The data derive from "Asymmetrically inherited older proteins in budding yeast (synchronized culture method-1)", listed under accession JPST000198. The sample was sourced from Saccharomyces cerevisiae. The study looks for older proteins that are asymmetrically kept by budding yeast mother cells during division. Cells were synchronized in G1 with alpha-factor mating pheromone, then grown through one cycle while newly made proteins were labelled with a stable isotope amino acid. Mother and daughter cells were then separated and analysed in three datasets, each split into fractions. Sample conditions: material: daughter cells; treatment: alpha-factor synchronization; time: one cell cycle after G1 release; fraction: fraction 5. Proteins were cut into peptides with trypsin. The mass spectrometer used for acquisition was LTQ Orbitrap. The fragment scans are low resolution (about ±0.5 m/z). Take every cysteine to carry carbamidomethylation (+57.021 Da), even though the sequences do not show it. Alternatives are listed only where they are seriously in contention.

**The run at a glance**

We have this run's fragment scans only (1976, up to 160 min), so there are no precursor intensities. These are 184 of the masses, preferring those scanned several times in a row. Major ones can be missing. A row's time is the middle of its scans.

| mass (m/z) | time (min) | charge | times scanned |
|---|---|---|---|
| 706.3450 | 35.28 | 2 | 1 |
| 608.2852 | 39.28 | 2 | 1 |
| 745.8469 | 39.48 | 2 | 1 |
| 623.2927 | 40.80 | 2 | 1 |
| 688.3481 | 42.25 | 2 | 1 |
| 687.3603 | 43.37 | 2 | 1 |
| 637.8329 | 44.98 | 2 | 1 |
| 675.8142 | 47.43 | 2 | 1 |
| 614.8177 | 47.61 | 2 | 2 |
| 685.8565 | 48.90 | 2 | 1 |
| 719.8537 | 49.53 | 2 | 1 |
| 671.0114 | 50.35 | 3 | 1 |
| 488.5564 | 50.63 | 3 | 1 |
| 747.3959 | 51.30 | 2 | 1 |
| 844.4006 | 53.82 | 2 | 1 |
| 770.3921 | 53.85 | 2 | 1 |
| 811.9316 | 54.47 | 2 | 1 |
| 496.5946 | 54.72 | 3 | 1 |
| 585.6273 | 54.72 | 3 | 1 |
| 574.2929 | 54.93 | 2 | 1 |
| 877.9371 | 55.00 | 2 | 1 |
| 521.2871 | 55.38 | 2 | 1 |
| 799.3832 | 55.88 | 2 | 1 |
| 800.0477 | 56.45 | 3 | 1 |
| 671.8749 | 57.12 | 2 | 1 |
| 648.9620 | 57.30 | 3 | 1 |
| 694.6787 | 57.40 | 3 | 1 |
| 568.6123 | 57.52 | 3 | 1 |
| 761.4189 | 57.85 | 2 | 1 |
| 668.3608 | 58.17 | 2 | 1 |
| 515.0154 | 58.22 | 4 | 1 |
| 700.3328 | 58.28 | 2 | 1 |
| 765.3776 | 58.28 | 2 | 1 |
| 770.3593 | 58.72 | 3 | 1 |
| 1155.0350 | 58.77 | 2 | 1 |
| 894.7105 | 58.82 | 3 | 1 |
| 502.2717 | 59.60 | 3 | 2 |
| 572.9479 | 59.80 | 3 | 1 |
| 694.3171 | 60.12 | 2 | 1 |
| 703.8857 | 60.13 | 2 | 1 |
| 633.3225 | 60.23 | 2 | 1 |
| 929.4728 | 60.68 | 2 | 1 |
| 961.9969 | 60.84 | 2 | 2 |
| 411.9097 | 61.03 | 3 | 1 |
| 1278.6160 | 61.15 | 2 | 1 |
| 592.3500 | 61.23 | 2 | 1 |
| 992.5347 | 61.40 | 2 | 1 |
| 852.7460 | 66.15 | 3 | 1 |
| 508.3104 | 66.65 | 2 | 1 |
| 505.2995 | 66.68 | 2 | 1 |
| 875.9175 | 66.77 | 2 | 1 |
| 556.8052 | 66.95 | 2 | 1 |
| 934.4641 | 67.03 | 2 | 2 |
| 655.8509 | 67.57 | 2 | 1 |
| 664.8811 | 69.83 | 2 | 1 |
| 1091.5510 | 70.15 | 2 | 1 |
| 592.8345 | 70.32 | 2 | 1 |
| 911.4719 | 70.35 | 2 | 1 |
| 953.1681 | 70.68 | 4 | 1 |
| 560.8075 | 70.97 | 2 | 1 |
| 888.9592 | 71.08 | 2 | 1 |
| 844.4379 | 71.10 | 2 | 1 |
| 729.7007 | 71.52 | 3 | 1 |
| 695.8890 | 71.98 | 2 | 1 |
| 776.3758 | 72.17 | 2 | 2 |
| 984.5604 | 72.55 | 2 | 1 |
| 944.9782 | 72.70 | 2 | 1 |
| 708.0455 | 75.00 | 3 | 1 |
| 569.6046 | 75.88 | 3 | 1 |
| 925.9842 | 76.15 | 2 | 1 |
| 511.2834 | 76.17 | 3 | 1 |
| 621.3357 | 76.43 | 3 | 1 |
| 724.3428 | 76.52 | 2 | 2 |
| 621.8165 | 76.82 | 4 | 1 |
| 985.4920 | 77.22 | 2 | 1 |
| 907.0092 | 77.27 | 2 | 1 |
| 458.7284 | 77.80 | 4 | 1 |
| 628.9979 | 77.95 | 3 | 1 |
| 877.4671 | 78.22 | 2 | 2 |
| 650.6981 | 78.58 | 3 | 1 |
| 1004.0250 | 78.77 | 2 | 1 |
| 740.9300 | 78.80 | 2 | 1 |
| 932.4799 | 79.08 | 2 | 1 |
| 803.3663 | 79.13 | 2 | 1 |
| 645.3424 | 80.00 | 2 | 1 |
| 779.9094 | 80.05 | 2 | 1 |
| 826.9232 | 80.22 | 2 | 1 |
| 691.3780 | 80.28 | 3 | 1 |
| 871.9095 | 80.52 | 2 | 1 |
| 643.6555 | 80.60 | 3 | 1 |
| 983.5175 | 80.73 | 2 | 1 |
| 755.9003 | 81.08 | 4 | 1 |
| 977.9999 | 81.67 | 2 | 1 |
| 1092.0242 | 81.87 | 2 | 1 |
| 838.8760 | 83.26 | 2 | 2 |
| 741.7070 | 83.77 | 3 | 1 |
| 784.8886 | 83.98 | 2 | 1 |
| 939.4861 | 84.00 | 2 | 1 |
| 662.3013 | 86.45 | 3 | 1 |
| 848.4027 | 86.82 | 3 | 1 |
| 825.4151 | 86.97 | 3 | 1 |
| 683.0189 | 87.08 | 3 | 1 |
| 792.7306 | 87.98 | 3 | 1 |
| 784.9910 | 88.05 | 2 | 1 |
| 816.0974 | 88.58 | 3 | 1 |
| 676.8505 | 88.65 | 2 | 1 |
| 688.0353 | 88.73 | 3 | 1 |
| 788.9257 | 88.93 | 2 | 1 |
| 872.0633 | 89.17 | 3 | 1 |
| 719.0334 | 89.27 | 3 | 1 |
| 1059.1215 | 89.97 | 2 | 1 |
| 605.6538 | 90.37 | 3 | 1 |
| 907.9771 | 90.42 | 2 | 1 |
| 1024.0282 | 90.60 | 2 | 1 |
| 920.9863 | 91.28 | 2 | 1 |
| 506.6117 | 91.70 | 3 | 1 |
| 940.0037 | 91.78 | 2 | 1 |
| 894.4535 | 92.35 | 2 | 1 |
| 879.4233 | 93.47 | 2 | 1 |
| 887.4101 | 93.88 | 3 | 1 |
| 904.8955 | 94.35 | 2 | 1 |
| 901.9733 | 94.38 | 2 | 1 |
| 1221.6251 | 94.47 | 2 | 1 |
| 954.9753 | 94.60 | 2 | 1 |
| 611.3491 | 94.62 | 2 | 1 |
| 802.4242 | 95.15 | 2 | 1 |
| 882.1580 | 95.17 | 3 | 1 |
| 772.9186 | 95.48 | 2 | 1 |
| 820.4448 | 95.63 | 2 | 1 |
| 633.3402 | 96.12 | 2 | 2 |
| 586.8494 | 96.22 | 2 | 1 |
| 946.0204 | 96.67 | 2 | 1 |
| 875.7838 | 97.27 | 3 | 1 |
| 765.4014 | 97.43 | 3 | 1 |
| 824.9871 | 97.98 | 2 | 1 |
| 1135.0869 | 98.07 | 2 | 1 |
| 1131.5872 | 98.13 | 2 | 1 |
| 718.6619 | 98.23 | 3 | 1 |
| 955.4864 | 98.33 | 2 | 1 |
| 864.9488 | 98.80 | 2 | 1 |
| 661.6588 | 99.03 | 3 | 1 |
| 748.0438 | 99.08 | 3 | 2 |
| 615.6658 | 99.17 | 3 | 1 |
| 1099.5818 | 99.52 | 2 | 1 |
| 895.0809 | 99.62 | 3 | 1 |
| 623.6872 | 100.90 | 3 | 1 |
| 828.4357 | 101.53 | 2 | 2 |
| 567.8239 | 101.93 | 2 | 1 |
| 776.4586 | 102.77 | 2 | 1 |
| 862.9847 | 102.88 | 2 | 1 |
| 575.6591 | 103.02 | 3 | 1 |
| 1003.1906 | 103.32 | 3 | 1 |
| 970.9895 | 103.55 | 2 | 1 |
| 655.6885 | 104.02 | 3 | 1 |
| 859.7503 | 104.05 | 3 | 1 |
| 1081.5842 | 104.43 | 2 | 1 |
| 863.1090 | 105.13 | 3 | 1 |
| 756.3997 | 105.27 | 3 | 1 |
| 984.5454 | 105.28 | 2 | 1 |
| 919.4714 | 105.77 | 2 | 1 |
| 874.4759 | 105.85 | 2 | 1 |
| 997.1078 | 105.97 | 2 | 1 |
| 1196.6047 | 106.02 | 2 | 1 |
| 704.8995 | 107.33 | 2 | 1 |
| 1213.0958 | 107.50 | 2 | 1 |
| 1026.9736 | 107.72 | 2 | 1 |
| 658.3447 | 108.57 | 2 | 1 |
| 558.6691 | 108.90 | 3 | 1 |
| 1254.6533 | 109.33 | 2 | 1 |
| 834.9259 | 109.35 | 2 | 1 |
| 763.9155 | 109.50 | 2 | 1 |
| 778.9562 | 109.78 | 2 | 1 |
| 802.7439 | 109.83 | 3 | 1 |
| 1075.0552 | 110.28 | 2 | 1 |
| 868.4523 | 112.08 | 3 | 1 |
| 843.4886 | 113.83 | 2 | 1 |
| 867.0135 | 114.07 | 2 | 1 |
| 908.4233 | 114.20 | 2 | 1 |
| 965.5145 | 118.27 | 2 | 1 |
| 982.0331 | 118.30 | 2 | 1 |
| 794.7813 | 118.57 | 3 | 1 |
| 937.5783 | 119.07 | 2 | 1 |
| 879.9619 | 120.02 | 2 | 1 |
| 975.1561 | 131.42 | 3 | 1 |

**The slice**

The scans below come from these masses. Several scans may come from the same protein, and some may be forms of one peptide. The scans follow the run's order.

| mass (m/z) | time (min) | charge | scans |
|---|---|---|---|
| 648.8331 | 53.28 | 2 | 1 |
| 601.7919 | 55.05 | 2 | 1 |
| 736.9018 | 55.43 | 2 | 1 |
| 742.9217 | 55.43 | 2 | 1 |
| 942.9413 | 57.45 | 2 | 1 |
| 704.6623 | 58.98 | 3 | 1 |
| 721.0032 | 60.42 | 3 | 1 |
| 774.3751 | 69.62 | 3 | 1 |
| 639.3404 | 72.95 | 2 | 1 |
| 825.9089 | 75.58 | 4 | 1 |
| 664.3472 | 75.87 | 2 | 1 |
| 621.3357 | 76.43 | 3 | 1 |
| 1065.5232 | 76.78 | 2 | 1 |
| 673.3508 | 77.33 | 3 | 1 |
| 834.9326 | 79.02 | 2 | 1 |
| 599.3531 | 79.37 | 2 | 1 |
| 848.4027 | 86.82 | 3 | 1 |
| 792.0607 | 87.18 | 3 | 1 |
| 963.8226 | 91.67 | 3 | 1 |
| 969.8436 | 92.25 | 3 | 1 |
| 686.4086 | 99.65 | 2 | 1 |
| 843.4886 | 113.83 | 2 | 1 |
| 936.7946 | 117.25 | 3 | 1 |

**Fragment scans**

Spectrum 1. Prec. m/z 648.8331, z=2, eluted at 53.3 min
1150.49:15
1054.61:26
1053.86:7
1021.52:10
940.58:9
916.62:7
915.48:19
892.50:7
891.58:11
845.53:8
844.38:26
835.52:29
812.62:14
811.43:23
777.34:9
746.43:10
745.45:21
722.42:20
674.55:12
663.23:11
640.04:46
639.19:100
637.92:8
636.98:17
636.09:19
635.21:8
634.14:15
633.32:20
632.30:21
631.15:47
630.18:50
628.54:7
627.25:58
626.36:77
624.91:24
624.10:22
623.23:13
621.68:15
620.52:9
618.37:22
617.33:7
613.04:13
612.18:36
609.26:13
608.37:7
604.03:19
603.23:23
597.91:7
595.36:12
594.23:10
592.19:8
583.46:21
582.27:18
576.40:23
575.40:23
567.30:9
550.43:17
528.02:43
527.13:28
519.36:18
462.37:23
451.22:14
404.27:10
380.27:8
Interpretation: IENEHVIWEK
Chance of being right: 99%
Other possibilities: none
Source protein: LSM2-LSM8 complex subunit LSM8 (LSM8, P47093)
Labelled peaks: 462.37 y3 +WEK; 575.40 y4 +I; 674.55 y5 +V; 811.43 y6 +H; 940.58 y7 +E; 1054.61 y8 +N; 528.02 y8²⁺; 722.42 b6; 835.52 b7 +I; 1021.52 b8 +W; 595.36 a5; 812.62 y6+i

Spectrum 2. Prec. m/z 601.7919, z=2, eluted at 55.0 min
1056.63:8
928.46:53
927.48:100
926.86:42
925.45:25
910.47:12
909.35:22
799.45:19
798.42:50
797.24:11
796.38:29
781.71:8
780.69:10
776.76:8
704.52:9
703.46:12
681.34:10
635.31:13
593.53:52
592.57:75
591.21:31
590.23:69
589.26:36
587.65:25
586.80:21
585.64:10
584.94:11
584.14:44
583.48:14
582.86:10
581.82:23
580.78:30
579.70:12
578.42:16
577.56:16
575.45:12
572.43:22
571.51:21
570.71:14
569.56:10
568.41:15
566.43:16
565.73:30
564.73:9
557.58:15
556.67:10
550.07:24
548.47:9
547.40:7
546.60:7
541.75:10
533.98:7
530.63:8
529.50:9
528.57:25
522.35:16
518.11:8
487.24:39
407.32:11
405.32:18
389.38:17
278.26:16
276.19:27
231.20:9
Interpretation: FKEYIDEMK
Chance of being right: 99%
Other possibilities: none
Source protein: SIT4-associating protein SAP190 (SAP190, P36123)
Labelled peaks: 278.26 y2 +MK; 407.32 y3 +E; 522.35 y4 +D; 635.31 y5 +I; 798.42 y6 +Y; 927.48 y7 +E; 276.19 b2 +FK; 405.32 b3 +E; 568.41 b4 +Y; 681.34 b5 +I; 796.38 b6 +D; 925.45 b7 +E; 1056.63 b8 +M; 592.57 precursor-H2O²⁺; 797.24 b6+i; 799.45 y6+i; 928.46 y7+i

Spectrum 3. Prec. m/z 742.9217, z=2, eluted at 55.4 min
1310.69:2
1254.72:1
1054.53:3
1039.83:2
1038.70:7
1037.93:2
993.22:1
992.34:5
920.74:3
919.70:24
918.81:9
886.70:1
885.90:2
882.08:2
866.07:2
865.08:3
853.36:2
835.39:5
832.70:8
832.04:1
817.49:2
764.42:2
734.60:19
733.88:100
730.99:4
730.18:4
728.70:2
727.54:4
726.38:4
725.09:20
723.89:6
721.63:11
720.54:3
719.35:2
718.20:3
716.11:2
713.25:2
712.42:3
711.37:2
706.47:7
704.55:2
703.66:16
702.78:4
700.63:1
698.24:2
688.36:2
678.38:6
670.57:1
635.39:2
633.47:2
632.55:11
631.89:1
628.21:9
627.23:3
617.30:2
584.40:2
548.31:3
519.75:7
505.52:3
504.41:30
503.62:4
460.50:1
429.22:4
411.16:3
Interpretation: ETSELSEAK(+6.02)PLIR(+6.02)
Chance of being right: 35%
Other possibilities: none
Source protein: Hsp90 co-chaperone AHA1 (AHA1, Q12449), if the peptide is right
Labelled peaks: 504.41 y4; 1038.70 y9; 584.40 y10²⁺ +E; 628.21 y11²⁺ +S; 678.38 y12²⁺ +T; 429.22 b4-H2O; 733.88 precursor-H2O²⁺; 505.52 y4+i; 1039.83 y9+i

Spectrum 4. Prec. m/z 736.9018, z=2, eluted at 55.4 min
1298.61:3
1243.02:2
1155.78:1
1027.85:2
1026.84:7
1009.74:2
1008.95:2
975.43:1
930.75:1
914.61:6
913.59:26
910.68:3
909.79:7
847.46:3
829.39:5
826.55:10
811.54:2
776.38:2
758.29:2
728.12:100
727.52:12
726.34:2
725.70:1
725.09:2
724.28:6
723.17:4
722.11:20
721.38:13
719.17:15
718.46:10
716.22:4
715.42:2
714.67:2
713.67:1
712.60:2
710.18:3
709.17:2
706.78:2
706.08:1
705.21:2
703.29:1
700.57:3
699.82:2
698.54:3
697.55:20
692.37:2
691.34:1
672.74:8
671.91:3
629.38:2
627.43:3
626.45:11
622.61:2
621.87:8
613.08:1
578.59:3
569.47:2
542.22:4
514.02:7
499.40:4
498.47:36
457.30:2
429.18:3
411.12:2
Interpretation: ETSELSEAKPLIR
Chance of being right: 99%
Other possibilities: none
Source protein: Hsp90 co-chaperone AHA1 (AHA1, Q12449)
Labelled peaks: 498.47 y4; 626.45 y5 +K; 697.55 y6 +A; 826.55 y7 +E; 913.59 y8 +S; 514.02 y9²⁺ +L; 578.59 y10²⁺ +E; 621.87 y11²⁺ +S; 776.38 b7; 847.46 b8 +A; 1298.61 b12; 429.18 b4-H2O; 542.22 b5-H2O; 758.29 b7-H2O; 829.39 b8-H2O; 728.12 precursor-H2O²⁺; 499.40 y4+i; 627.43 y5+i; 698.54 y6+i; 914.61 y8+i

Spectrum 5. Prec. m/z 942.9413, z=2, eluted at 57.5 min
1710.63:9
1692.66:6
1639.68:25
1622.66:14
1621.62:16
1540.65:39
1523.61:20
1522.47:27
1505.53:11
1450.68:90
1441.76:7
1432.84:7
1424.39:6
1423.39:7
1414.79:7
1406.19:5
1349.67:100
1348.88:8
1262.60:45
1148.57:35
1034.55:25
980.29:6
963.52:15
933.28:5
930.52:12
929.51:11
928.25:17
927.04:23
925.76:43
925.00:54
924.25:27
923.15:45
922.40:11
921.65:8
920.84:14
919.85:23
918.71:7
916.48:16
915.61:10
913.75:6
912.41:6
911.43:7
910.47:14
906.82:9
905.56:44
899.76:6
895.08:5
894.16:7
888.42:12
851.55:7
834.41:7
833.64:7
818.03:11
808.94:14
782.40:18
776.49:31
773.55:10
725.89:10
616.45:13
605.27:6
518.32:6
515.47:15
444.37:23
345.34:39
Interpretation: YSALTSNNEECTAVVAR
Chance of being right: 99%
Other possibilities: none
Source protein: ATP-dependent kinase YFH7 (YFH7, P43591)
Labelled peaks: 345.34 y3 +VAR; 444.37 y4 +V; 515.47 y5 +A; 616.45 y6 +T; 776.49 y7 +C; 905.56 y8 +E; 1034.55 y9 +E; 1148.57 y10 +N; 1262.60 y11 +N; 1349.67 y12 +S; 1450.68 y13 +T; 725.89 y13²⁺; 782.40 y14²⁺ +L; 818.03 y15²⁺ +A; 851.55 b8; 1441.76 b13; 1540.65 b14 +V; 1639.68 b15 +V; 888.42 y8-NH3; 1432.84 y13-H2O; 773.55 y14-H2O²⁺; 808.94 y15-H2O²⁺; 518.32 b5-H2O; 605.27 b6-H2O; 963.52 b9-NH3; 1692.66 b16-H2O

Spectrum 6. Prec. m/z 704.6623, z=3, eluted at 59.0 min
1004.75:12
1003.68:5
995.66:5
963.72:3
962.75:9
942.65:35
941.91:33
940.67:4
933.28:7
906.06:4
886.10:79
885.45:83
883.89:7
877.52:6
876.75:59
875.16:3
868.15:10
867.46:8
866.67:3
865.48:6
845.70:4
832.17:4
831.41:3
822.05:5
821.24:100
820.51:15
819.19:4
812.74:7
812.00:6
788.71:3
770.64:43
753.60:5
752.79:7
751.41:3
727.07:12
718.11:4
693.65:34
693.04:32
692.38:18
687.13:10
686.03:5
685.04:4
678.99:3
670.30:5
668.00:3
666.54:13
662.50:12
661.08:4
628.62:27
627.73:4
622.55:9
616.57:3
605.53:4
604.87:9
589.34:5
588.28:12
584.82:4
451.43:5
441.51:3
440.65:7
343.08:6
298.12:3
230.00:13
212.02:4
Interpretation: DNIETSEDHSLNYHIYR(+6.02)
Chance of being right: 99%
Other possibilities: none
Source protein: Essential nuclear protein 1 (ENP1, P38333)
Labelled peaks: 604.87 y9²⁺; 662.50 y10²⁺ +D; 727.07 y11²⁺ +E; 770.64 y12²⁺ +S; 821.24 y13²⁺ +T; 941.91 y15²⁺ +IE; 628.62 y15³⁺; 666.54 y16³⁺ +N; 230.00 b2 +DN; 343.08 b3 +I

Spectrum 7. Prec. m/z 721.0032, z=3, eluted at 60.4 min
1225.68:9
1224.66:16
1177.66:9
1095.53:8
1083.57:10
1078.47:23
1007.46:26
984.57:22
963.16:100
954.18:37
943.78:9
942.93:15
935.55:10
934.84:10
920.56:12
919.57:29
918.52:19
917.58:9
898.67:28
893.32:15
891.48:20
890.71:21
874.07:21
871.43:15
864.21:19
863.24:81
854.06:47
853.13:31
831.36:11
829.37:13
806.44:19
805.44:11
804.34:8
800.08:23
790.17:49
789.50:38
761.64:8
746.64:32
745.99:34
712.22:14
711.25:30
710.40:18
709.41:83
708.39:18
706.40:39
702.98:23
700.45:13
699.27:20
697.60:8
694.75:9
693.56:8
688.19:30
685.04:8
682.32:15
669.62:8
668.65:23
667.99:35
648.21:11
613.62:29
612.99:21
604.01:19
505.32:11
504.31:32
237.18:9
Interpretation: VHELNDYIVANSYDDTHR
Chance of being right: 99%
Other possibilities: none
Source protein: DNA polymerase alpha-binding protein (CTF4, Q01454)
Labelled peaks: 806.44 y6; 893.32 y7 +S; 1007.46 y8 +N; 504.31 y8²⁺; 1078.47 y9 +A; 1177.66 y10 +V; 898.67 y15²⁺; 963.16 y16²⁺ +E; 688.19 y17³⁺ +H; 237.18 b2 +VH; 708.39 b6; 871.43 b7 +Y; 984.57 b8 +I; 1083.57 b9 +V

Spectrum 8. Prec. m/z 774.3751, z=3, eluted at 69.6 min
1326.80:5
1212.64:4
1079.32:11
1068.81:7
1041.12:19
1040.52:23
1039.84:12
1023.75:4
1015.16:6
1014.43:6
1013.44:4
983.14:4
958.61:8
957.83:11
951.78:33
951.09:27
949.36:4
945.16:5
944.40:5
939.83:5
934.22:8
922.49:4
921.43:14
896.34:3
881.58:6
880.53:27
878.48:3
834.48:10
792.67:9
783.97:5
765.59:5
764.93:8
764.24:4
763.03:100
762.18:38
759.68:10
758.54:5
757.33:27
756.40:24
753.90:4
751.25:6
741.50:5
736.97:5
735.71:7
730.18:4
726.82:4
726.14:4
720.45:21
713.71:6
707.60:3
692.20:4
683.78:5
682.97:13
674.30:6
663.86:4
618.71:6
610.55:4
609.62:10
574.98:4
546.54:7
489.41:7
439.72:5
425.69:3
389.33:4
Interpretation: QISNSNDHVNGSFSNPLDIEK(+6.02)
Chance of being right: 99%
Other possibilities: none
Source protein: Phosphoribosylaminoimidazole carboxylase (ADE2, P21264)
Labelled peaks: 720.45 y6; 834.48 y7 +N; 921.43 y8 +S; 1212.64 y11 +GSF; 1326.80 y12 +N; 663.86 y12²⁺; 1040.52 y19²⁺; 878.48 b8-H2O; 922.49 y8+i

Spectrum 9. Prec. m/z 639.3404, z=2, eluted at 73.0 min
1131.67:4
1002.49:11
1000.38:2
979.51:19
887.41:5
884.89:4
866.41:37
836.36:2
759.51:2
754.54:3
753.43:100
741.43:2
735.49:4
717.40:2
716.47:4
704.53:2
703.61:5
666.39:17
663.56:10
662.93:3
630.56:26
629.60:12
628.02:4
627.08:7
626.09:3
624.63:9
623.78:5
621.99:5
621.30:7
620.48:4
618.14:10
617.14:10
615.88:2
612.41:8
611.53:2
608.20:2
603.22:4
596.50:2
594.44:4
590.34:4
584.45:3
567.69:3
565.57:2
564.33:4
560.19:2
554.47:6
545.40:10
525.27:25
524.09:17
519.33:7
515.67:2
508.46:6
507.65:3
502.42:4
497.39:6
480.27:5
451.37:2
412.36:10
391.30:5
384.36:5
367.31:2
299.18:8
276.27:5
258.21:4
Interpretation: IGQLLSFQDEK
Chance of being right: 99%
Other possibilities: none
Source protein: Atypical kinase COQ8, mitochondrial (COQ8, P27697)
Labelled peaks: 276.27 y2 +EK; 391.30 y3 +D; 519.33 y4 +Q; 666.39 y5 +F; 753.43 y6 +S; 866.41 y7 +L; 979.51 y8 +L; 299.18 b3 +IGQ; 412.36 b4 +L; 525.27 b5 +L; 612.41 b6 +S; 759.51 b7 +F; 1002.49 b9 +QD; 1131.67 b10 +E; 258.21 y2-H2O; 545.40 y9-H2O²⁺; 594.44 b6-H2O; 741.43 b7-H2O; 384.36 a4; 497.39 a5; 584.45 a6; 630.56 precursor-H2O²⁺; 754.54 y6+i

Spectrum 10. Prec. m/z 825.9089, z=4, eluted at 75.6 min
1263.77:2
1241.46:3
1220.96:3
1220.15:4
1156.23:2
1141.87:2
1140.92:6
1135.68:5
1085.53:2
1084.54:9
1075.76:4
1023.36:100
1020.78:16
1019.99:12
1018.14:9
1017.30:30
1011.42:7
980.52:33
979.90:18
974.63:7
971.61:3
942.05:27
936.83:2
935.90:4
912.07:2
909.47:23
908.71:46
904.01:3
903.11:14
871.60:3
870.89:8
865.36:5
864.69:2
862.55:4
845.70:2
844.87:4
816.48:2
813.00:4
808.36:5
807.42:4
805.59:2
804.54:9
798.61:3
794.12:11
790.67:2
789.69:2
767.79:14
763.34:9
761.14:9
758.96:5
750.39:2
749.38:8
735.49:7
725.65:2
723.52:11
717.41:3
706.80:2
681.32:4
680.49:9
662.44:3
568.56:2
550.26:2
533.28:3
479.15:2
Interpretation: SFEDVNETVIKPHVQQWQSGELSEETKR
Chance of being right: 99%
Other possibilities: none
Source protein: ADP-ribosylation factor GTPase-activating protein GCS1 (GCS1, P35197)
Labelled peaks: 533.28 y4; 662.44 y5 +E; 749.38 y6 +S; 1135.68 y10; 903.11 y15²⁺; 971.61 y16²⁺ +H; 1084.54 y18²⁺ +KP; 761.14 y19³⁺ +I; 794.12 y20³⁺ +V; 870.89 y22³⁺ +ET; 908.71 y23³⁺ +N; 979.90 y25³⁺ +DV; 479.15 b4; 798.61 b14²⁺; 1220.15 b21²⁺; 680.49 b12²⁺ or y17³⁺; 1019.99 y17²⁺ or b17²⁺; 750.39 y6+i

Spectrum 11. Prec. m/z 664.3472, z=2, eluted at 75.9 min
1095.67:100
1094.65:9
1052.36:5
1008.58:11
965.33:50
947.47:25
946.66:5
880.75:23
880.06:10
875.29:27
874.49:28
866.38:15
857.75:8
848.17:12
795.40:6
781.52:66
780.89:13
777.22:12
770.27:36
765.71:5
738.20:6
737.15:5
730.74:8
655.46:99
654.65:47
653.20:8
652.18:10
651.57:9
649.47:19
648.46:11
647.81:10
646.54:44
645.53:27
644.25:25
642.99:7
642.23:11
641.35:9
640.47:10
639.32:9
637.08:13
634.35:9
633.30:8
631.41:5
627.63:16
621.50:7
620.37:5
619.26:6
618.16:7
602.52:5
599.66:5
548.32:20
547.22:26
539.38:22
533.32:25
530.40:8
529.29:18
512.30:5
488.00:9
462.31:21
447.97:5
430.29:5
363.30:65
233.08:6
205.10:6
Interpretation: TMSQVLEAVSEK(+6.02)
Chance of being right: 70%
Other possibilities: none
Source protein: Monothiol glutaredoxin-4 (GRX4, P32642), if the peptide is right
Labelled peaks: 539.38 y5; 781.52 y7 +LE; 1008.58 y9 +QV; 1095.67 y10 +S; 233.08 b2 +TM; 547.22 b5 +SQV; 430.29 b4-H2O; 529.29 b5-H2O; 205.10 a2; 655.46 precursor-H2O²⁺

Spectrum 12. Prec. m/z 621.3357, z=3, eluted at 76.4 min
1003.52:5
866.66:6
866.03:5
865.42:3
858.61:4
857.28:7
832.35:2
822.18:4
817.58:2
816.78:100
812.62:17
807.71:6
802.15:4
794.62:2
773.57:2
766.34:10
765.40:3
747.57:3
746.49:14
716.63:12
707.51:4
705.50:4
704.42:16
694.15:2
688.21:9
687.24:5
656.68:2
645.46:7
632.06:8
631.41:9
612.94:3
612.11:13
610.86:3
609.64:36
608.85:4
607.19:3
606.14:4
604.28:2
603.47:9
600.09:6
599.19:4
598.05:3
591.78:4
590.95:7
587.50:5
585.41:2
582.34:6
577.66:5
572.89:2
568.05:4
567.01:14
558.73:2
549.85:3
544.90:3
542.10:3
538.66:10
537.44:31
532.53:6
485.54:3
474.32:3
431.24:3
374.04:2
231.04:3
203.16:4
Interpretation: MVTVEEADKITLQSGLK
Chance of being right: 99%
Other possibilities: none
Source protein: GPI transamidase component GPI16 (GPI16, P38875)
Labelled peaks: 645.46 y6; 746.49 y7 +T; 587.50 y11²⁺; 716.63 y13²⁺ +EE; 766.34 y14²⁺ +V; 816.78 y15²⁺ +T; 866.03 y16²⁺ +V; 231.04 b2 +MV; 431.24 b4 +TV; 1003.52 b9; 609.64 b11²⁺ +IT; 773.57 b14²⁺ +LQS; 802.15 b15²⁺ +G; 858.61 b16²⁺ +L; 747.57 y7+i

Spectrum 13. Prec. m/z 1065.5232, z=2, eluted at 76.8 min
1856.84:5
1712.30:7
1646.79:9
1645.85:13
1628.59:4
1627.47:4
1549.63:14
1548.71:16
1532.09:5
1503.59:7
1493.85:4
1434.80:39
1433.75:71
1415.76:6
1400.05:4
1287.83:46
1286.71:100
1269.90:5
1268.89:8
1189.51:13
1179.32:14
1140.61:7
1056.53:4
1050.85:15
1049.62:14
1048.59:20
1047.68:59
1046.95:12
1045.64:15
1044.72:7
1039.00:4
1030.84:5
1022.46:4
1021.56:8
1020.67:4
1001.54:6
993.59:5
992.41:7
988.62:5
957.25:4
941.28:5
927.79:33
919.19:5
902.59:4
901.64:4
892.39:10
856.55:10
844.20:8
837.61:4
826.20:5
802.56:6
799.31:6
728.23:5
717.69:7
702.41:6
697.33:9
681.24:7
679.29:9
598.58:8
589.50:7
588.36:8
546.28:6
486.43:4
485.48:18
Interpretation: FEAAYDFPGSGSSSELPLKK
Chance of being right: 99%
Other possibilities: none
Source protein: Myosin-3 (MYO3, P36006)
Labelled peaks: 485.48 y4; 598.58 y5 +L; 901.64 y8 +SSE; 988.62 y9 +S; 1045.64 y10 +G; 1189.51 y12 +GS; 1286.71 y13 +P; 1433.75 y14 +F; 717.69 y14²⁺; 1548.71 y15 +D; 856.55 y16²⁺ +Y; 892.39 y17²⁺ +A; 927.79 y18²⁺ +A; 697.33 b6; 844.20 b7 +F; 941.28 b8 +P; 1645.85 b16; 1415.76 y14-H2O; 679.29 b6-H2O; 826.20 b7-H2O; 1056.53 precursor-H2O²⁺; 486.43 y4+i; 1287.83 y13+i; 1434.80 y14+i; 1549.63 y15+i; 1646.79 b16+i

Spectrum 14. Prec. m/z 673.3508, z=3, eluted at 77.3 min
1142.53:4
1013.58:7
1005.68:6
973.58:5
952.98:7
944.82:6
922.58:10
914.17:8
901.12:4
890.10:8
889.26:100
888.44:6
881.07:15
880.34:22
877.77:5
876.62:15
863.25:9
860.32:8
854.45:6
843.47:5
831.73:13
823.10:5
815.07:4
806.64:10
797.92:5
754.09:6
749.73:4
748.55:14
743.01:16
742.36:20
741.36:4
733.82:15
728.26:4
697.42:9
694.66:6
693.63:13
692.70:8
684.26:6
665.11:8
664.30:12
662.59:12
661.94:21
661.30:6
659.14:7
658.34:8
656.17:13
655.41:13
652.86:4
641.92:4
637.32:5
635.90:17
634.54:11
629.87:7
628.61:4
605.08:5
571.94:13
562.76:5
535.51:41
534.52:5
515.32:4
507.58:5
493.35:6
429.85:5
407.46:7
Interpretation: IQDYEHNIEQNVQILR(+6.02)
Chance of being right: 99%
Other possibilities: none
Source protein: Uncharacterized protein YHR078W (YHR078W, P38799)
Labelled peaks: 407.46 y3 +ILR(+6.02); 535.51 y4 +Q; 634.54 y5 +V; 748.55 y6 +N; 876.62 y7 +Q; 1005.68 y8 +E; 831.73 y13²⁺; 889.26 y14²⁺ +D; 1013.58 b8; 1142.53 b9 +E; 571.94 b9²⁺; 742.36 b12²⁺ +QNV; 806.64 b13²⁺ +Q; 863.25 b14²⁺ +I; 635.90 b10²⁺ or y15³⁺; 749.73 y6+i; 877.77 y7+i

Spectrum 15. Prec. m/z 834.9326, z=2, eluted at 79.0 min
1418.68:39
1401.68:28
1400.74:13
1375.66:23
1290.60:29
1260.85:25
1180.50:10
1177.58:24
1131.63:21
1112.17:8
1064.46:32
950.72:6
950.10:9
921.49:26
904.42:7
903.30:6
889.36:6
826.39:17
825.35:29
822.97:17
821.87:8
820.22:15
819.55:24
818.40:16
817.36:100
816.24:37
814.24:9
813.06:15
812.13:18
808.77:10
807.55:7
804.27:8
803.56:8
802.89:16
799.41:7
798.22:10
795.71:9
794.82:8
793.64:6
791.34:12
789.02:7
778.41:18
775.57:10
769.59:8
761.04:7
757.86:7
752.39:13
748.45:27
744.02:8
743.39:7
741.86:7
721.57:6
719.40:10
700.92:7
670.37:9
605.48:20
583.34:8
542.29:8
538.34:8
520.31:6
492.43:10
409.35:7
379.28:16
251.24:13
Interpretation: LHQLLNDSPLEDKF
Chance of being right: 99%
Other possibilities: none
Source protein: Fructose-2,6-bisphosphatase (FBP26, P32604)
Labelled peaks: 538.34 y4; 748.45 y6 +PL; 1064.46 y9 +NDS; 1177.58 y10 +L; 1290.60 y11 +L; 1418.68 y12 +Q; 778.41 y13²⁺ +H; 251.24 b2 +LH; 379.28 b3 +Q; 492.43 b4 +L; 605.48 b5 +L; 719.40 b6 +N; 921.49 b8 +DS; 1131.63 b10 +PL; 1375.66 b12 +ED; 752.39 b13²⁺ +K; 520.31 y4-H2O; 1400.74 y12-H2O; 1401.68 y12-NH3; 700.92 y12-H2O²⁺; 769.59 y13-H2O²⁺; 904.42 b8-NH3; 817.36 b7-NH3 or y7-H2O

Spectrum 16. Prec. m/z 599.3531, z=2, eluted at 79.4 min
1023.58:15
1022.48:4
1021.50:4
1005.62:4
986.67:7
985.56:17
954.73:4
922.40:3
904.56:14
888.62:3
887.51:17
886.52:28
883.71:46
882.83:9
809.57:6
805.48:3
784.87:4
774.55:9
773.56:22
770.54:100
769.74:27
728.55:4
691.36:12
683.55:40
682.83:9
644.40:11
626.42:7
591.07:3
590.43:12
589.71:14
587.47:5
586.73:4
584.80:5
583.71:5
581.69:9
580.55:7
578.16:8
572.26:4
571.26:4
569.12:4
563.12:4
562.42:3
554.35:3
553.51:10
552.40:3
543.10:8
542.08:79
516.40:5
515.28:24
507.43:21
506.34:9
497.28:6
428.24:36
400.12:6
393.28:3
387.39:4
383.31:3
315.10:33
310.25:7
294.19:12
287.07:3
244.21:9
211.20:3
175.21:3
Interpretation: no reliable match

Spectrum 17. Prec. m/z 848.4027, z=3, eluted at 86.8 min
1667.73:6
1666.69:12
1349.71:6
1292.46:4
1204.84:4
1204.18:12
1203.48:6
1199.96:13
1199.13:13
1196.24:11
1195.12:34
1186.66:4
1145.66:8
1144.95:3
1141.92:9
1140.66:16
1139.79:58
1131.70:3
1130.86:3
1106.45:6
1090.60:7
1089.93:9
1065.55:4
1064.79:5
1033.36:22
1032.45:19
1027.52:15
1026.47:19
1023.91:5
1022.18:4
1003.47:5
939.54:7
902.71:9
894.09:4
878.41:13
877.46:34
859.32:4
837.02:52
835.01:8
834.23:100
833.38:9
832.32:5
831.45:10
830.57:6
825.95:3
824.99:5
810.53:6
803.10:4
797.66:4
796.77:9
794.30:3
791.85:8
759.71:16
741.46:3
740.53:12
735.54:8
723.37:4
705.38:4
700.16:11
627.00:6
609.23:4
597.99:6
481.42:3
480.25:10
Interpretation: HQVDFIHPGYGFLSENSEFADK(+6.02)
Chance of being right: 99%
Other possibilities: none
Source protein: Pyruvate carboxylase 1 (PYC1, P11154)
Labelled peaks: 1032.45 y9; 1145.66 y10 +L; 1349.71 y12 +GF; 1666.69 y15 +PGY; 834.23 y15²⁺; 902.71 y16²⁺ +H; 1089.93 y19²⁺ +DFI; 1139.79 y20²⁺ +V; 480.25 b4; 740.53 b6 +FI; 877.46 b7 +H; 597.99 b10²⁺ +PGY; 700.16 b12²⁺ +GF; 759.71 b20³⁺; 824.99 y15-H2O²⁺; 723.37 b6-NH3; 481.42 b4+i; 741.46 b6+i; 878.41 b7+i; 1667.73 y15+i

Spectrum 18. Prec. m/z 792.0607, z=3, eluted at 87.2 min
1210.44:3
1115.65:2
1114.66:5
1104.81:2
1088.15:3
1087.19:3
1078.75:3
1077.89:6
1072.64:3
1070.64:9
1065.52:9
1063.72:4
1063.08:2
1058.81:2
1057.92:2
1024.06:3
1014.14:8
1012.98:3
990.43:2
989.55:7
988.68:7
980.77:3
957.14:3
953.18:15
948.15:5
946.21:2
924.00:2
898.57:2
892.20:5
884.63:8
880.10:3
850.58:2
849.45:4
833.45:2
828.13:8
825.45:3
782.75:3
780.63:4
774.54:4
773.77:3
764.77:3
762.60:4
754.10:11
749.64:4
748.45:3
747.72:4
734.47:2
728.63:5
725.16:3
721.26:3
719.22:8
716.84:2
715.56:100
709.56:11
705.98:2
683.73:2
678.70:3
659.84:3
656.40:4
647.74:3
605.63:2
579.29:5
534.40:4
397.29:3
Interpretation: DDPAAHITLEFVSESDIHHLK
Chance of being right: 99%
Other possibilities: none
Source protein: Ubiquitin-conjugating enzyme E2 1 (UBC1, P21734)
Labelled peaks: 397.29 y3 +HLK; 534.40 y4 +H; 762.60 y6 +DI; 849.45 y7 +S; 1065.52 y9 +SE; 828.13 y14²⁺; 884.63 y15²⁺ +I; 953.18 y16²⁺ +H; 988.68 y17²⁺ +A; 1072.64 y19²⁺ +PA; 715.56 y19³⁺; 754.10 y20³⁺ +D; 709.56 y19-H2O³⁺; 850.58 y7+i

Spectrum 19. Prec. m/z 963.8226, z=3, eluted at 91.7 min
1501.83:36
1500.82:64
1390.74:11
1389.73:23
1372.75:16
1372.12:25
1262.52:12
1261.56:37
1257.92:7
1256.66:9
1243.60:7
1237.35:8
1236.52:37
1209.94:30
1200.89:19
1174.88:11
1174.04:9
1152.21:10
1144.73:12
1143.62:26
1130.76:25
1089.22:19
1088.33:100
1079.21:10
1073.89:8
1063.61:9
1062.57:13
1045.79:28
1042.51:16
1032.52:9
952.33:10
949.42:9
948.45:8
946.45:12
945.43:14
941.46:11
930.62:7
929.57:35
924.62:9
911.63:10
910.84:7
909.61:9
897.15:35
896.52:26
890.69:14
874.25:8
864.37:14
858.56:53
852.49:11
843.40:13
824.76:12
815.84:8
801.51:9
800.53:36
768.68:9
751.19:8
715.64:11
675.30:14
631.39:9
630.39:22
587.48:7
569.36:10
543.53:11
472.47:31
Interpretation: SDDTPAKPSSSGMKPFLTLEGISAPLDK
Chance of being right: 99%
Other possibilities: none
Source protein: 3-isopropylmalate dehydratase (LEU1, P07264)
Labelled peaks: 472.47 y4; 543.53 y5 +A; 630.39 y6 +S; 800.53 y8 +GI; 929.57 y9 +E; 1042.51 y10 +L; 1143.62 y11 +T; 1256.66 y12 +L; 1500.82 y14 +PF; 751.19 y14²⁺; 1088.33 y21²⁺; 1152.21 y22²⁺ +K; 768.68 y22³⁺; 1236.52 y24²⁺ +PA; 824.76 y24³⁺; 858.56 y25³⁺ +T; 1261.56 b13; 1389.73 b14 +K; 874.25 b17²⁺ +PFL; 924.62 b18²⁺ +T; 1045.79 b20²⁺ +LE; 1130.76 b22²⁺ +GI; 1174.04 b23²⁺ +S; 1209.94 b24²⁺ +A; 1372.12 b27²⁺ +PLD; 911.63 y9-H2O; 569.36 b6-H2O; 1243.60 b13-H2O; 1200.89 b24-H2O²⁺; 801.51 y8+i; 930.62 y9+i; 1144.73 y11+i; 1262.52 b13+i; 1390.74 b14+i; 1501.83 y14+i

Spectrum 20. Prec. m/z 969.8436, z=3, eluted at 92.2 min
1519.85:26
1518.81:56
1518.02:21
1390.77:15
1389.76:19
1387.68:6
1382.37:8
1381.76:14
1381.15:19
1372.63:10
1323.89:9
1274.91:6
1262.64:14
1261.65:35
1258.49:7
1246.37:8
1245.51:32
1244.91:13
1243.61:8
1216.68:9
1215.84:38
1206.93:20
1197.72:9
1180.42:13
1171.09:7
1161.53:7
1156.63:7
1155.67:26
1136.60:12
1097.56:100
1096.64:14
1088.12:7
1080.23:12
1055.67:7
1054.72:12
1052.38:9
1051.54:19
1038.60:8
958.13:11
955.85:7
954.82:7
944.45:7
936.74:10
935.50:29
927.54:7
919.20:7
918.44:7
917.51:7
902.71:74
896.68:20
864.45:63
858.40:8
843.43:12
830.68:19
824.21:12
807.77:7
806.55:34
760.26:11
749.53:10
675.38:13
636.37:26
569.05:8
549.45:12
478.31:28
Relative to scan 19, the neutral mass is about 18.06 Da heavier. Moved by the same mass, divided by the ion's charge: that scan's y24²⁺ to 1245.51, y24³⁺ to 830.68, y25³⁺ to 864.45.
Interpretation: SDDTPAK(+6.02)PSSSGMK(+6.02)PFLTLEGISAPLDK(+6.02)
Chance of being right: 90%
Other possibilities: none
Source protein: 3-isopropylmalate dehydratase (LEU1, P07264)
Labelled peaks: 478.31 y4; 636.37 y6 +SA; 749.53 y7 +I; 806.55 y8 +G; 935.50 y9 +E; 1245.51 y24²⁺; 830.68 y24³⁺; 864.45 y25³⁺ +T; 902.71 y26³⁺ +D; 1080.23 b21²⁺; 1180.42 b23²⁺ +IS; 1215.84 b24²⁺ +A; 843.43 b25³⁺ +P; 917.51 y9-H2O; 1171.09 b23-H2O²⁺; 549.45 y5 or b16³⁺; 1051.54 b20²⁺ or a11; 1136.60 b12 or b22²⁺

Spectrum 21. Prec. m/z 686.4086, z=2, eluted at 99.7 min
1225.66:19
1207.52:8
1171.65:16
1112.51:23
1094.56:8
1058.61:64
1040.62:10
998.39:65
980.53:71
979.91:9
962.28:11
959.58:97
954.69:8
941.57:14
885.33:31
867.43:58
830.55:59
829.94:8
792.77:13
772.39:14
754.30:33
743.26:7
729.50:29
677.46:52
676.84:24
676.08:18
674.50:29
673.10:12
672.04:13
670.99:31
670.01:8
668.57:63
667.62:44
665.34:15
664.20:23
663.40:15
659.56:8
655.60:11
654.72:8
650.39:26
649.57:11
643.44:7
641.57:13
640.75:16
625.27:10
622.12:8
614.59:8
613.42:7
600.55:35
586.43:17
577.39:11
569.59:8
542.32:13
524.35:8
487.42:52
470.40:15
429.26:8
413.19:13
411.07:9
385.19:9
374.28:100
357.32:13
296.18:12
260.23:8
Interpretation: LSIVETELLNLK
Chance of being right: 99%
Other possibilities: none
Source protein: Protein MLP1 (MLP1, Q02455)
Labelled peaks: 260.23 y2 +LK; 374.28 y3 +N; 487.42 y4 +L; 600.55 y5 +L; 729.50 y6 +E; 830.55 y7 +T; 959.58 y8 +E; 1058.61 y9 +V; 1171.65 y10 +I; 586.43 y10²⁺; 413.19 b4; 542.32 b5 +E; 643.44 b6 +T; 772.39 b7 +E; 885.33 b8 +L; 998.39 b9 +L; 1112.51 b10 +N; 1225.66 b11 +L; 357.32 y3-NH3; 470.40 y4-NH3; 941.57 y8-H2O; 1040.62 y9-H2O; 296.18 b3-H2O; 524.35 b5-H2O; 625.27 b6-H2O; 867.43 b8-H2O; 980.53 b9-H2O; 1094.56 b10-H2O; 1207.52 b11-H2O; 385.19 a4; 677.46 precursor-H2O²⁺

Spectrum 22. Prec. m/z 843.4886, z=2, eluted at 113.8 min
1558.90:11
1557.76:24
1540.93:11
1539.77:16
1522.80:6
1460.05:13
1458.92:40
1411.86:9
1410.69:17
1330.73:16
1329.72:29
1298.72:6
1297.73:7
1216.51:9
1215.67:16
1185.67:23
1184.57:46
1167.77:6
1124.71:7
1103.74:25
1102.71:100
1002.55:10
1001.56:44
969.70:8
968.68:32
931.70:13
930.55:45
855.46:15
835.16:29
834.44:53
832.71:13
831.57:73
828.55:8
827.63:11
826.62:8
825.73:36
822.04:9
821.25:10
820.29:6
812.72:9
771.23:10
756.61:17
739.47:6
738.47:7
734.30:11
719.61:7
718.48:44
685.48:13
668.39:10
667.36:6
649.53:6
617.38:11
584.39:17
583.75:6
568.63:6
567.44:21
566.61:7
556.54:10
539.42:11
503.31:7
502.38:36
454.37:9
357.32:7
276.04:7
Interpretation: KVENLTAVITDLLEK
Chance of being right: 99%
Other possibilities: none
Source protein: Calcium channel YVC1 (YVC1, Q12324)
Labelled peaks: 276.04 y2 +EK; 502.38 y4 +LL; 617.38 y5 +D; 718.48 y6 +T; 831.57 y7 +I; 930.55 y8 +V; 1001.56 y9 +A; 1102.71 y10 +T; 1215.67 y11 +L; 1329.72 y12 +N; 1458.92 y13 +E; 1557.76 y14 +V; 357.32 b3 +KVE; 584.39 b5 +NL; 685.48 b6 +T; 756.61 b7 +A; 855.46 b8 +V; 968.68 b9 +I; 1184.57 b11 +TD; 1297.73 b12 +L; 649.53 b12²⁺; 1410.69 b13 +L; 1539.77 b14 +E; 454.37 b4-NH3; 567.44 b5-NH3; 667.36 b6-H2O; 668.39 b6-NH3; 738.47 b7-H2O; 1167.77 b11-NH3; 1522.80 b14-NH3; 834.44 precursor-H2O²⁺; 503.31 y4+i; 568.63 b5-NH3+i; 719.61 y6+i; 832.71 y7+i; 931.70 y8+i; 969.70 b9+i; 1002.55 y9+i; 1103.74 y10+i; 1185.67 b11+i; 1216.51 y11+i; 1298.72 b12+i; 1330.73 y12+i; 1411.86 b13+i; 1460.05 y13+i; 1540.93 b14+i; 1558.90 y14+i

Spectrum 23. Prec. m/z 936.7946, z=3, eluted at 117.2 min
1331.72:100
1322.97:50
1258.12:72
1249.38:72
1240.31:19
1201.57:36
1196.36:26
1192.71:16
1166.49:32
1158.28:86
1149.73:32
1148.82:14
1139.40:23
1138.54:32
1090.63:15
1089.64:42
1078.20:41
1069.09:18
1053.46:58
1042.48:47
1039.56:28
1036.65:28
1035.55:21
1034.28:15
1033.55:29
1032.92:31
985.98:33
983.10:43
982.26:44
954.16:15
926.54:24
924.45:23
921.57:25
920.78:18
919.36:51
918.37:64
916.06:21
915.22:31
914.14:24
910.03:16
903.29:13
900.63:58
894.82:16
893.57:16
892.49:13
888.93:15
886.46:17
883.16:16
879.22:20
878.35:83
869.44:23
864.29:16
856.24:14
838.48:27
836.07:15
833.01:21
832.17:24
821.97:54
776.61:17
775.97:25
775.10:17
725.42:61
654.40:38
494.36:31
Interpretation: FEALAAHDAIVECSGALNTLACSLFK
Chance of being right: 99%
Other possibilities: none
Source protein: Fumarate hydratase, mitochondrial (FUM1, P08417)
Labelled peaks: 494.36 y4; 654.40 y5 +C; 725.42 y6 +A; 838.48 y7 +L; 1053.46 y9 +NT; 1166.49 y10 +L; 836.07 y15²⁺; 926.54 b9; 1039.56 b10 +I; 1138.54 b11 +V; 821.97 b16²⁺; 878.35 b17²⁺ +L; 985.98 b19²⁺ +NT; 1042.48 b20²⁺ +L; 1078.20 b21²⁺ +A; 1158.28 b22²⁺ +C; 1201.57 b23²⁺ +S; 1258.12 b24²⁺ +L; 921.57 y8-H2O; 869.44 b17-H2O²⁺; 1033.55 b20-H2O²⁺; 1069.09 b21-H2O²⁺; 1192.71 b23-H2O²⁺

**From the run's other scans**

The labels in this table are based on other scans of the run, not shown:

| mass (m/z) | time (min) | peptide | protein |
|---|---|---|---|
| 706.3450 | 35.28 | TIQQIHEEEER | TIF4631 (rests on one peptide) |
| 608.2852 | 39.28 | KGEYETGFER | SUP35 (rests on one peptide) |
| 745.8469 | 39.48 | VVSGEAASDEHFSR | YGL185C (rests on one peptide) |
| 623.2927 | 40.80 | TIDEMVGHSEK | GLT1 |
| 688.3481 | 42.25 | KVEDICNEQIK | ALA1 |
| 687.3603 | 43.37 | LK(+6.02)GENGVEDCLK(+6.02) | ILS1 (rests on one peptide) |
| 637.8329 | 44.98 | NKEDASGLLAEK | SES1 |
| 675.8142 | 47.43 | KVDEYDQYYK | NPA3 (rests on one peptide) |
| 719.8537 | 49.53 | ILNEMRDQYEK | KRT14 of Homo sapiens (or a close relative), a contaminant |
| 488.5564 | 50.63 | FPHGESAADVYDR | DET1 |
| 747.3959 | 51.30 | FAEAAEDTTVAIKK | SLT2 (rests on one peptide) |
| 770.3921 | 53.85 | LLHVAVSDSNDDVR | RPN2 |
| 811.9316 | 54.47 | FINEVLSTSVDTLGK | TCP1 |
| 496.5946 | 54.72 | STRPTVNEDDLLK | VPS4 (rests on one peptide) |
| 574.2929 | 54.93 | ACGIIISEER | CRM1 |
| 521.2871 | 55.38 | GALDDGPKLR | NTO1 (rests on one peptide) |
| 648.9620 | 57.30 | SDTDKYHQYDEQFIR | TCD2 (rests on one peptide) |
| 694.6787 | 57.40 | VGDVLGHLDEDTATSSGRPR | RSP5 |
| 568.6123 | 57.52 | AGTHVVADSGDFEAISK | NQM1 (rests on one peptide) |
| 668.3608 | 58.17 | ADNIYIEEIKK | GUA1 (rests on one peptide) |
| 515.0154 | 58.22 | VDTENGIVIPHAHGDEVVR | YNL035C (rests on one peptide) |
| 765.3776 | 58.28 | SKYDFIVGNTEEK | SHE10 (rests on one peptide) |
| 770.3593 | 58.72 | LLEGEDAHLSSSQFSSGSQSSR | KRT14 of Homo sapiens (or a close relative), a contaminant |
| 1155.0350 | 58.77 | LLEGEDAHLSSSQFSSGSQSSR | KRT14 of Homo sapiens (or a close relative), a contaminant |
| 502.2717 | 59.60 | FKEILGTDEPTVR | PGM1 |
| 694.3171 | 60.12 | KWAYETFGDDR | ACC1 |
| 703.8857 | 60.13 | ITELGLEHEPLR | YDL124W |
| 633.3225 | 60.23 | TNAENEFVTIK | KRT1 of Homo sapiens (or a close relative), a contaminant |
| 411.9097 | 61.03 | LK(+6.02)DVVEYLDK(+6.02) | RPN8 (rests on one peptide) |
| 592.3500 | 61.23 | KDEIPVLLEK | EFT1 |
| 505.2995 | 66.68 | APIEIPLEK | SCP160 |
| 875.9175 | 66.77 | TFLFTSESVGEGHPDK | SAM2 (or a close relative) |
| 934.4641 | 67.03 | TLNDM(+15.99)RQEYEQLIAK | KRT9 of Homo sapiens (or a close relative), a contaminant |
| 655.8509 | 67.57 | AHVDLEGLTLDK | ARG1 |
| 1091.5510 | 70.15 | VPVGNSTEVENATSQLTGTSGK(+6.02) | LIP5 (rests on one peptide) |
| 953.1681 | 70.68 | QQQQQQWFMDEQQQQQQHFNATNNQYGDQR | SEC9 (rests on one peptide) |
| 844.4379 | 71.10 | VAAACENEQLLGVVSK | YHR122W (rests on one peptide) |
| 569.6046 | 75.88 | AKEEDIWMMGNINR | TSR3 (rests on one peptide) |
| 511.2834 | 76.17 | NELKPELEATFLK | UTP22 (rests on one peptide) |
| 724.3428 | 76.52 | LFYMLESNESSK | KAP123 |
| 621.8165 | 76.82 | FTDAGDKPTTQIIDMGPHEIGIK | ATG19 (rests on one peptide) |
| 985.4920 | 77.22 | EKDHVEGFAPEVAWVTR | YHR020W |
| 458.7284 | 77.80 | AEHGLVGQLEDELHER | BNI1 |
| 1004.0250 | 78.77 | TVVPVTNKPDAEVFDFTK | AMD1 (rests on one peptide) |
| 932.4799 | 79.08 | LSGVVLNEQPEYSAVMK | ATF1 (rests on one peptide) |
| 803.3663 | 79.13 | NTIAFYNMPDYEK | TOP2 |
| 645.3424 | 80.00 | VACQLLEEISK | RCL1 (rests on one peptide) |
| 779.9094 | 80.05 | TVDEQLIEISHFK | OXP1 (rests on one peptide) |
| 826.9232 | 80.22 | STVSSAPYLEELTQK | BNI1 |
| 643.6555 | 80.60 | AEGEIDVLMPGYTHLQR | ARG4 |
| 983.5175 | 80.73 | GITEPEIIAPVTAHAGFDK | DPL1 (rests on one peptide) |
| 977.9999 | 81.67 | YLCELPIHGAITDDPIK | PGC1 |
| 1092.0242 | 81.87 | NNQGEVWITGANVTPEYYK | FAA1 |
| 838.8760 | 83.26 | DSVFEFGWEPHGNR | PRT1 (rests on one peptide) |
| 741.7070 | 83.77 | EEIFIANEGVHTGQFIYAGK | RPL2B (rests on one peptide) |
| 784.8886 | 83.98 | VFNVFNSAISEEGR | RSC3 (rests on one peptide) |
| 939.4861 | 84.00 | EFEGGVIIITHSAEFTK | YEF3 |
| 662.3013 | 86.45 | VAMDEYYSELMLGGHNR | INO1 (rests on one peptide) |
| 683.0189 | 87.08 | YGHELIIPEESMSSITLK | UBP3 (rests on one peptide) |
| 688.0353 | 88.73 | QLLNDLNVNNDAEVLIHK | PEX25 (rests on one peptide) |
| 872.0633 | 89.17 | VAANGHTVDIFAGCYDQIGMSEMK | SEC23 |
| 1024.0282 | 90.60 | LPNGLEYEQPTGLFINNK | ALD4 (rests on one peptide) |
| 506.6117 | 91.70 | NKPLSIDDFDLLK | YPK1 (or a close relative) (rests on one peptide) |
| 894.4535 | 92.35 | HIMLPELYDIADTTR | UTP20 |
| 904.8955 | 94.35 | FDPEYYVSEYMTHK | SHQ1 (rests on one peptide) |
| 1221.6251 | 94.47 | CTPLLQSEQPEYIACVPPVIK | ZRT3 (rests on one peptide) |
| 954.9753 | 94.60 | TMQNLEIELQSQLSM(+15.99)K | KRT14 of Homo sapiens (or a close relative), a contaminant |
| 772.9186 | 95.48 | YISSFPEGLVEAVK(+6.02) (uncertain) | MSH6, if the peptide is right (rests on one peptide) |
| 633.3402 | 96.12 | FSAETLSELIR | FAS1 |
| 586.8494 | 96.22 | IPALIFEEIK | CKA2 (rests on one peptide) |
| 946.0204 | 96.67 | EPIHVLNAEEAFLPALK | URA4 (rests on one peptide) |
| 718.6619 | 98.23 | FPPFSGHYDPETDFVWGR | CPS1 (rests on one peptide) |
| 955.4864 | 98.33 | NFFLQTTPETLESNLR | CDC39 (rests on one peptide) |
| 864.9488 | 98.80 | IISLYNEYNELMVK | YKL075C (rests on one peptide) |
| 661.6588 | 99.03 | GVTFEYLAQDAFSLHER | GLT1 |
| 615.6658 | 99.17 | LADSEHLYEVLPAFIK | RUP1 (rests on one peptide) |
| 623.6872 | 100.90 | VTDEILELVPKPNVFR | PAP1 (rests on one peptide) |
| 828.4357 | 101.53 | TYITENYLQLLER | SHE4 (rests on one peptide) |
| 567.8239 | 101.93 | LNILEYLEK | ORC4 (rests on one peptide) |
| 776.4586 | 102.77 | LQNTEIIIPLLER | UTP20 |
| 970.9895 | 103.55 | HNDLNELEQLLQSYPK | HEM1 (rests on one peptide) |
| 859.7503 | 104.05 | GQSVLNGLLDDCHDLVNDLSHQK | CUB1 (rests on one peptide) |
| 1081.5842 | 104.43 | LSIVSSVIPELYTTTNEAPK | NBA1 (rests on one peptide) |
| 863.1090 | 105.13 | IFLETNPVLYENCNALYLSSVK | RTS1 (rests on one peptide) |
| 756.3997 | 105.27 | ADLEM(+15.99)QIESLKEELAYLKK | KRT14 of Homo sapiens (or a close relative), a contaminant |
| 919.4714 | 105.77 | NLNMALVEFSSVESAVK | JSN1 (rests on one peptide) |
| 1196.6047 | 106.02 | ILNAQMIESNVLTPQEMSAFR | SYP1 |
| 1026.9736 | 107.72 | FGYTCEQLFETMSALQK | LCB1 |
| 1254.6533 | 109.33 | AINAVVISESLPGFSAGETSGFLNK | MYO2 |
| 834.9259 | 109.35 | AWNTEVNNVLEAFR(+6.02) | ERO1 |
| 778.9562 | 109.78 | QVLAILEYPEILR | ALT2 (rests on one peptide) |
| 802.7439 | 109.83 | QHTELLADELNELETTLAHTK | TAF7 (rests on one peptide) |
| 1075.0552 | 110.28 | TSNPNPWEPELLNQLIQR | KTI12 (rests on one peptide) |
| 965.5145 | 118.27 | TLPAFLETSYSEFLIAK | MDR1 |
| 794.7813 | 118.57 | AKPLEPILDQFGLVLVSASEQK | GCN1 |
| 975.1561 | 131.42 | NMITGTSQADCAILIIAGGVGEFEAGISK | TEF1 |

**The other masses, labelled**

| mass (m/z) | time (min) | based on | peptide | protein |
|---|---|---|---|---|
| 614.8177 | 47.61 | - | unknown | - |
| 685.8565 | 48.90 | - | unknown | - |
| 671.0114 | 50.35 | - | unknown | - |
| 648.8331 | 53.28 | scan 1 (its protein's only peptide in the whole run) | IENEHVIWEK | LSM8 (rests on one peptide) |
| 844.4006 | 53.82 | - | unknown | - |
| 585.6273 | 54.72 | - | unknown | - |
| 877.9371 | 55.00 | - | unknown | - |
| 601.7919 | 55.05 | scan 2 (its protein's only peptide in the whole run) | FKEYIDEMK | SAP190 (rests on one peptide) |
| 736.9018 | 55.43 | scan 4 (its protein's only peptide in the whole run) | ETSELSEAKPLIR | AHA1 (rests on one peptide) |
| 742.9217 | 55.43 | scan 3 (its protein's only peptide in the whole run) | ETSELSEAK(+6.02)PLIR(+6.02) (only a guess) | AHA1, if the peptide is right (rests on one peptide) |
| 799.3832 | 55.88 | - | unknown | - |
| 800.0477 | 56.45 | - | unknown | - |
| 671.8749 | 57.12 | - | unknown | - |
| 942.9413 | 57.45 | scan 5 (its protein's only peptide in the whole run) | YSALTSNNEECTAVVAR | YFH7 (rests on one peptide) |
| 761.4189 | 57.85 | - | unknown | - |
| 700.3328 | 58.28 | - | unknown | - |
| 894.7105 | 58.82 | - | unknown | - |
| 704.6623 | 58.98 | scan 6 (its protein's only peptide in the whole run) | DNIETSEDHSLNYHIYR(+6.02) | ENP1 (rests on one peptide) |
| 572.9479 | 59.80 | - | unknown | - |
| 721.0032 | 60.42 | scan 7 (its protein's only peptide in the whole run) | VHELNDYIVANSYDDTHR | CTF4 (rests on one peptide) |
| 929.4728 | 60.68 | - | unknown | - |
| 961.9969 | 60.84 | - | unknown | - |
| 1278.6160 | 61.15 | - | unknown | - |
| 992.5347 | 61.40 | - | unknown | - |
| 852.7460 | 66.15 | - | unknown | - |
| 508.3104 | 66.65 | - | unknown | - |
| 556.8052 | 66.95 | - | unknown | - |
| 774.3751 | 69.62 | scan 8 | QISNSNDHVNGSFSNPLDIEK(+6.02) | ADE2 |
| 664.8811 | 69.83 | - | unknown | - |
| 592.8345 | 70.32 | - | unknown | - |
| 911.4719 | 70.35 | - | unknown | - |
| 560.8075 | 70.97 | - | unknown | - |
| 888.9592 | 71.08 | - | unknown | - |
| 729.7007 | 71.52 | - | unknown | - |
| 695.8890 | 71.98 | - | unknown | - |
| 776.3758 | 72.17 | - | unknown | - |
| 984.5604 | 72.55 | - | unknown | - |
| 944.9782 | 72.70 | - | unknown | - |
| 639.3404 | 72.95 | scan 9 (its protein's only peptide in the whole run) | IGQLLSFQDEK | COQ8 (rests on one peptide) |
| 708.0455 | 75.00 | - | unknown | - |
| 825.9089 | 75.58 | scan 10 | SFEDVNETVIKPHVQQWQSGELSEETKR | GCS1 |
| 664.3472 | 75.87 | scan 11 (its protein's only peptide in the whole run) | TMSQVLEAVSEK(+6.02) (uncertain) | GRX4, if the peptide is right (rests on one peptide) |
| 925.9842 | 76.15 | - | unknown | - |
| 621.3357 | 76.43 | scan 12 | MVTVEEADKITLQSGLK | GPI16 |
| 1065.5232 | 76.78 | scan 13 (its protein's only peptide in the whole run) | FEAAYDFPGSGSSSELPLKK | MYO3 (rests on one peptide) |
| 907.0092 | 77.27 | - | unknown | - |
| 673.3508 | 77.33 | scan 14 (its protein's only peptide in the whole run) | IQDYEHNIEQNVQILR(+6.02) | YHR078W (rests on one peptide) |
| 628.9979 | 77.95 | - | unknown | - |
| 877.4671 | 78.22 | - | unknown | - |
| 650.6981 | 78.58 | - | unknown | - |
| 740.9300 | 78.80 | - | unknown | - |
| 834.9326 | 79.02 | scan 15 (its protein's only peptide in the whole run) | LHQLLNDSPLEDKF | FBP26 (rests on one peptide) |
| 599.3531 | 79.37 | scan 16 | unknown | - |
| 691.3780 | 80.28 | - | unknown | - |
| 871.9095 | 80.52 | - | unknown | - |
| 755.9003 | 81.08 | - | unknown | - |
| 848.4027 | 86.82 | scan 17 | HQVDFIHPGYGFLSENSEFADK(+6.02) | PYC1 |
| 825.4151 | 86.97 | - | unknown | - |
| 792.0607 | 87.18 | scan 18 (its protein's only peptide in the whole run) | DDPAAHITLEFVSESDIHHLK | UBC1 (rests on one peptide) |
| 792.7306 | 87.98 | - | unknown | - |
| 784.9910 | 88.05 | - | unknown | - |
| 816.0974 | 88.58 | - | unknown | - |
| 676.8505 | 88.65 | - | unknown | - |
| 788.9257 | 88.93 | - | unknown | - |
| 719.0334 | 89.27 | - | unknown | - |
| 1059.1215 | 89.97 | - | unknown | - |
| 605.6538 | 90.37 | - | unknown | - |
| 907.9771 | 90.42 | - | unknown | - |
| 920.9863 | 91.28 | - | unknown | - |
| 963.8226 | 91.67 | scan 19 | SDDTPAKPSSSGMKPFLTLEGISAPLDK | LEU1 |
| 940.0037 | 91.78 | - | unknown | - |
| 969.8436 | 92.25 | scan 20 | SDDTPAK(+6.02)PSSSGMK(+6.02)PFLTLEGISAPLDK(+6.02) | LEU1 |
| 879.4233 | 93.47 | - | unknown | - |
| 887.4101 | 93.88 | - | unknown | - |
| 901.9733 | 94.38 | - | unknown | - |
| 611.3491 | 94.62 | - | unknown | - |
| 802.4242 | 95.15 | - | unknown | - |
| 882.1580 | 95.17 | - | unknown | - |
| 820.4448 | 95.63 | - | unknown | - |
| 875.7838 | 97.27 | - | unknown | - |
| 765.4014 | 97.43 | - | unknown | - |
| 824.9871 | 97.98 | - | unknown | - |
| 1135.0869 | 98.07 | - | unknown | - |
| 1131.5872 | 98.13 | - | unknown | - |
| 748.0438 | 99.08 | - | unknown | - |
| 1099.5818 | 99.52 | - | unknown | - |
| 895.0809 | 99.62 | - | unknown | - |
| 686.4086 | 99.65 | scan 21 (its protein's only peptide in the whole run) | LSIVETELLNLK | MLP1 (rests on one peptide) |
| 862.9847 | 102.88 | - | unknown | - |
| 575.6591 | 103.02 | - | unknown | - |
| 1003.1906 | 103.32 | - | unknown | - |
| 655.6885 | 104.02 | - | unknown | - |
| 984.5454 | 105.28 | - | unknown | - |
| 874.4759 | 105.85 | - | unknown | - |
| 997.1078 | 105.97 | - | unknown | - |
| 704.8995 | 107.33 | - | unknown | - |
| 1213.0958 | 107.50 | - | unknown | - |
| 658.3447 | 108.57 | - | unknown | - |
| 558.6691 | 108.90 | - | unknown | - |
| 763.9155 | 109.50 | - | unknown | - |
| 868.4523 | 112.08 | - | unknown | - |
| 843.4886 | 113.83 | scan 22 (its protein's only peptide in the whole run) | KVENLTAVITDLLEK | YVC1 (rests on one peptide) |
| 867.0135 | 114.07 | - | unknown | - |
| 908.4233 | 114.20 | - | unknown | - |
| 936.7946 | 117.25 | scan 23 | FEALAAHDAIVECSGALNTLACSLFK | FUM1 |
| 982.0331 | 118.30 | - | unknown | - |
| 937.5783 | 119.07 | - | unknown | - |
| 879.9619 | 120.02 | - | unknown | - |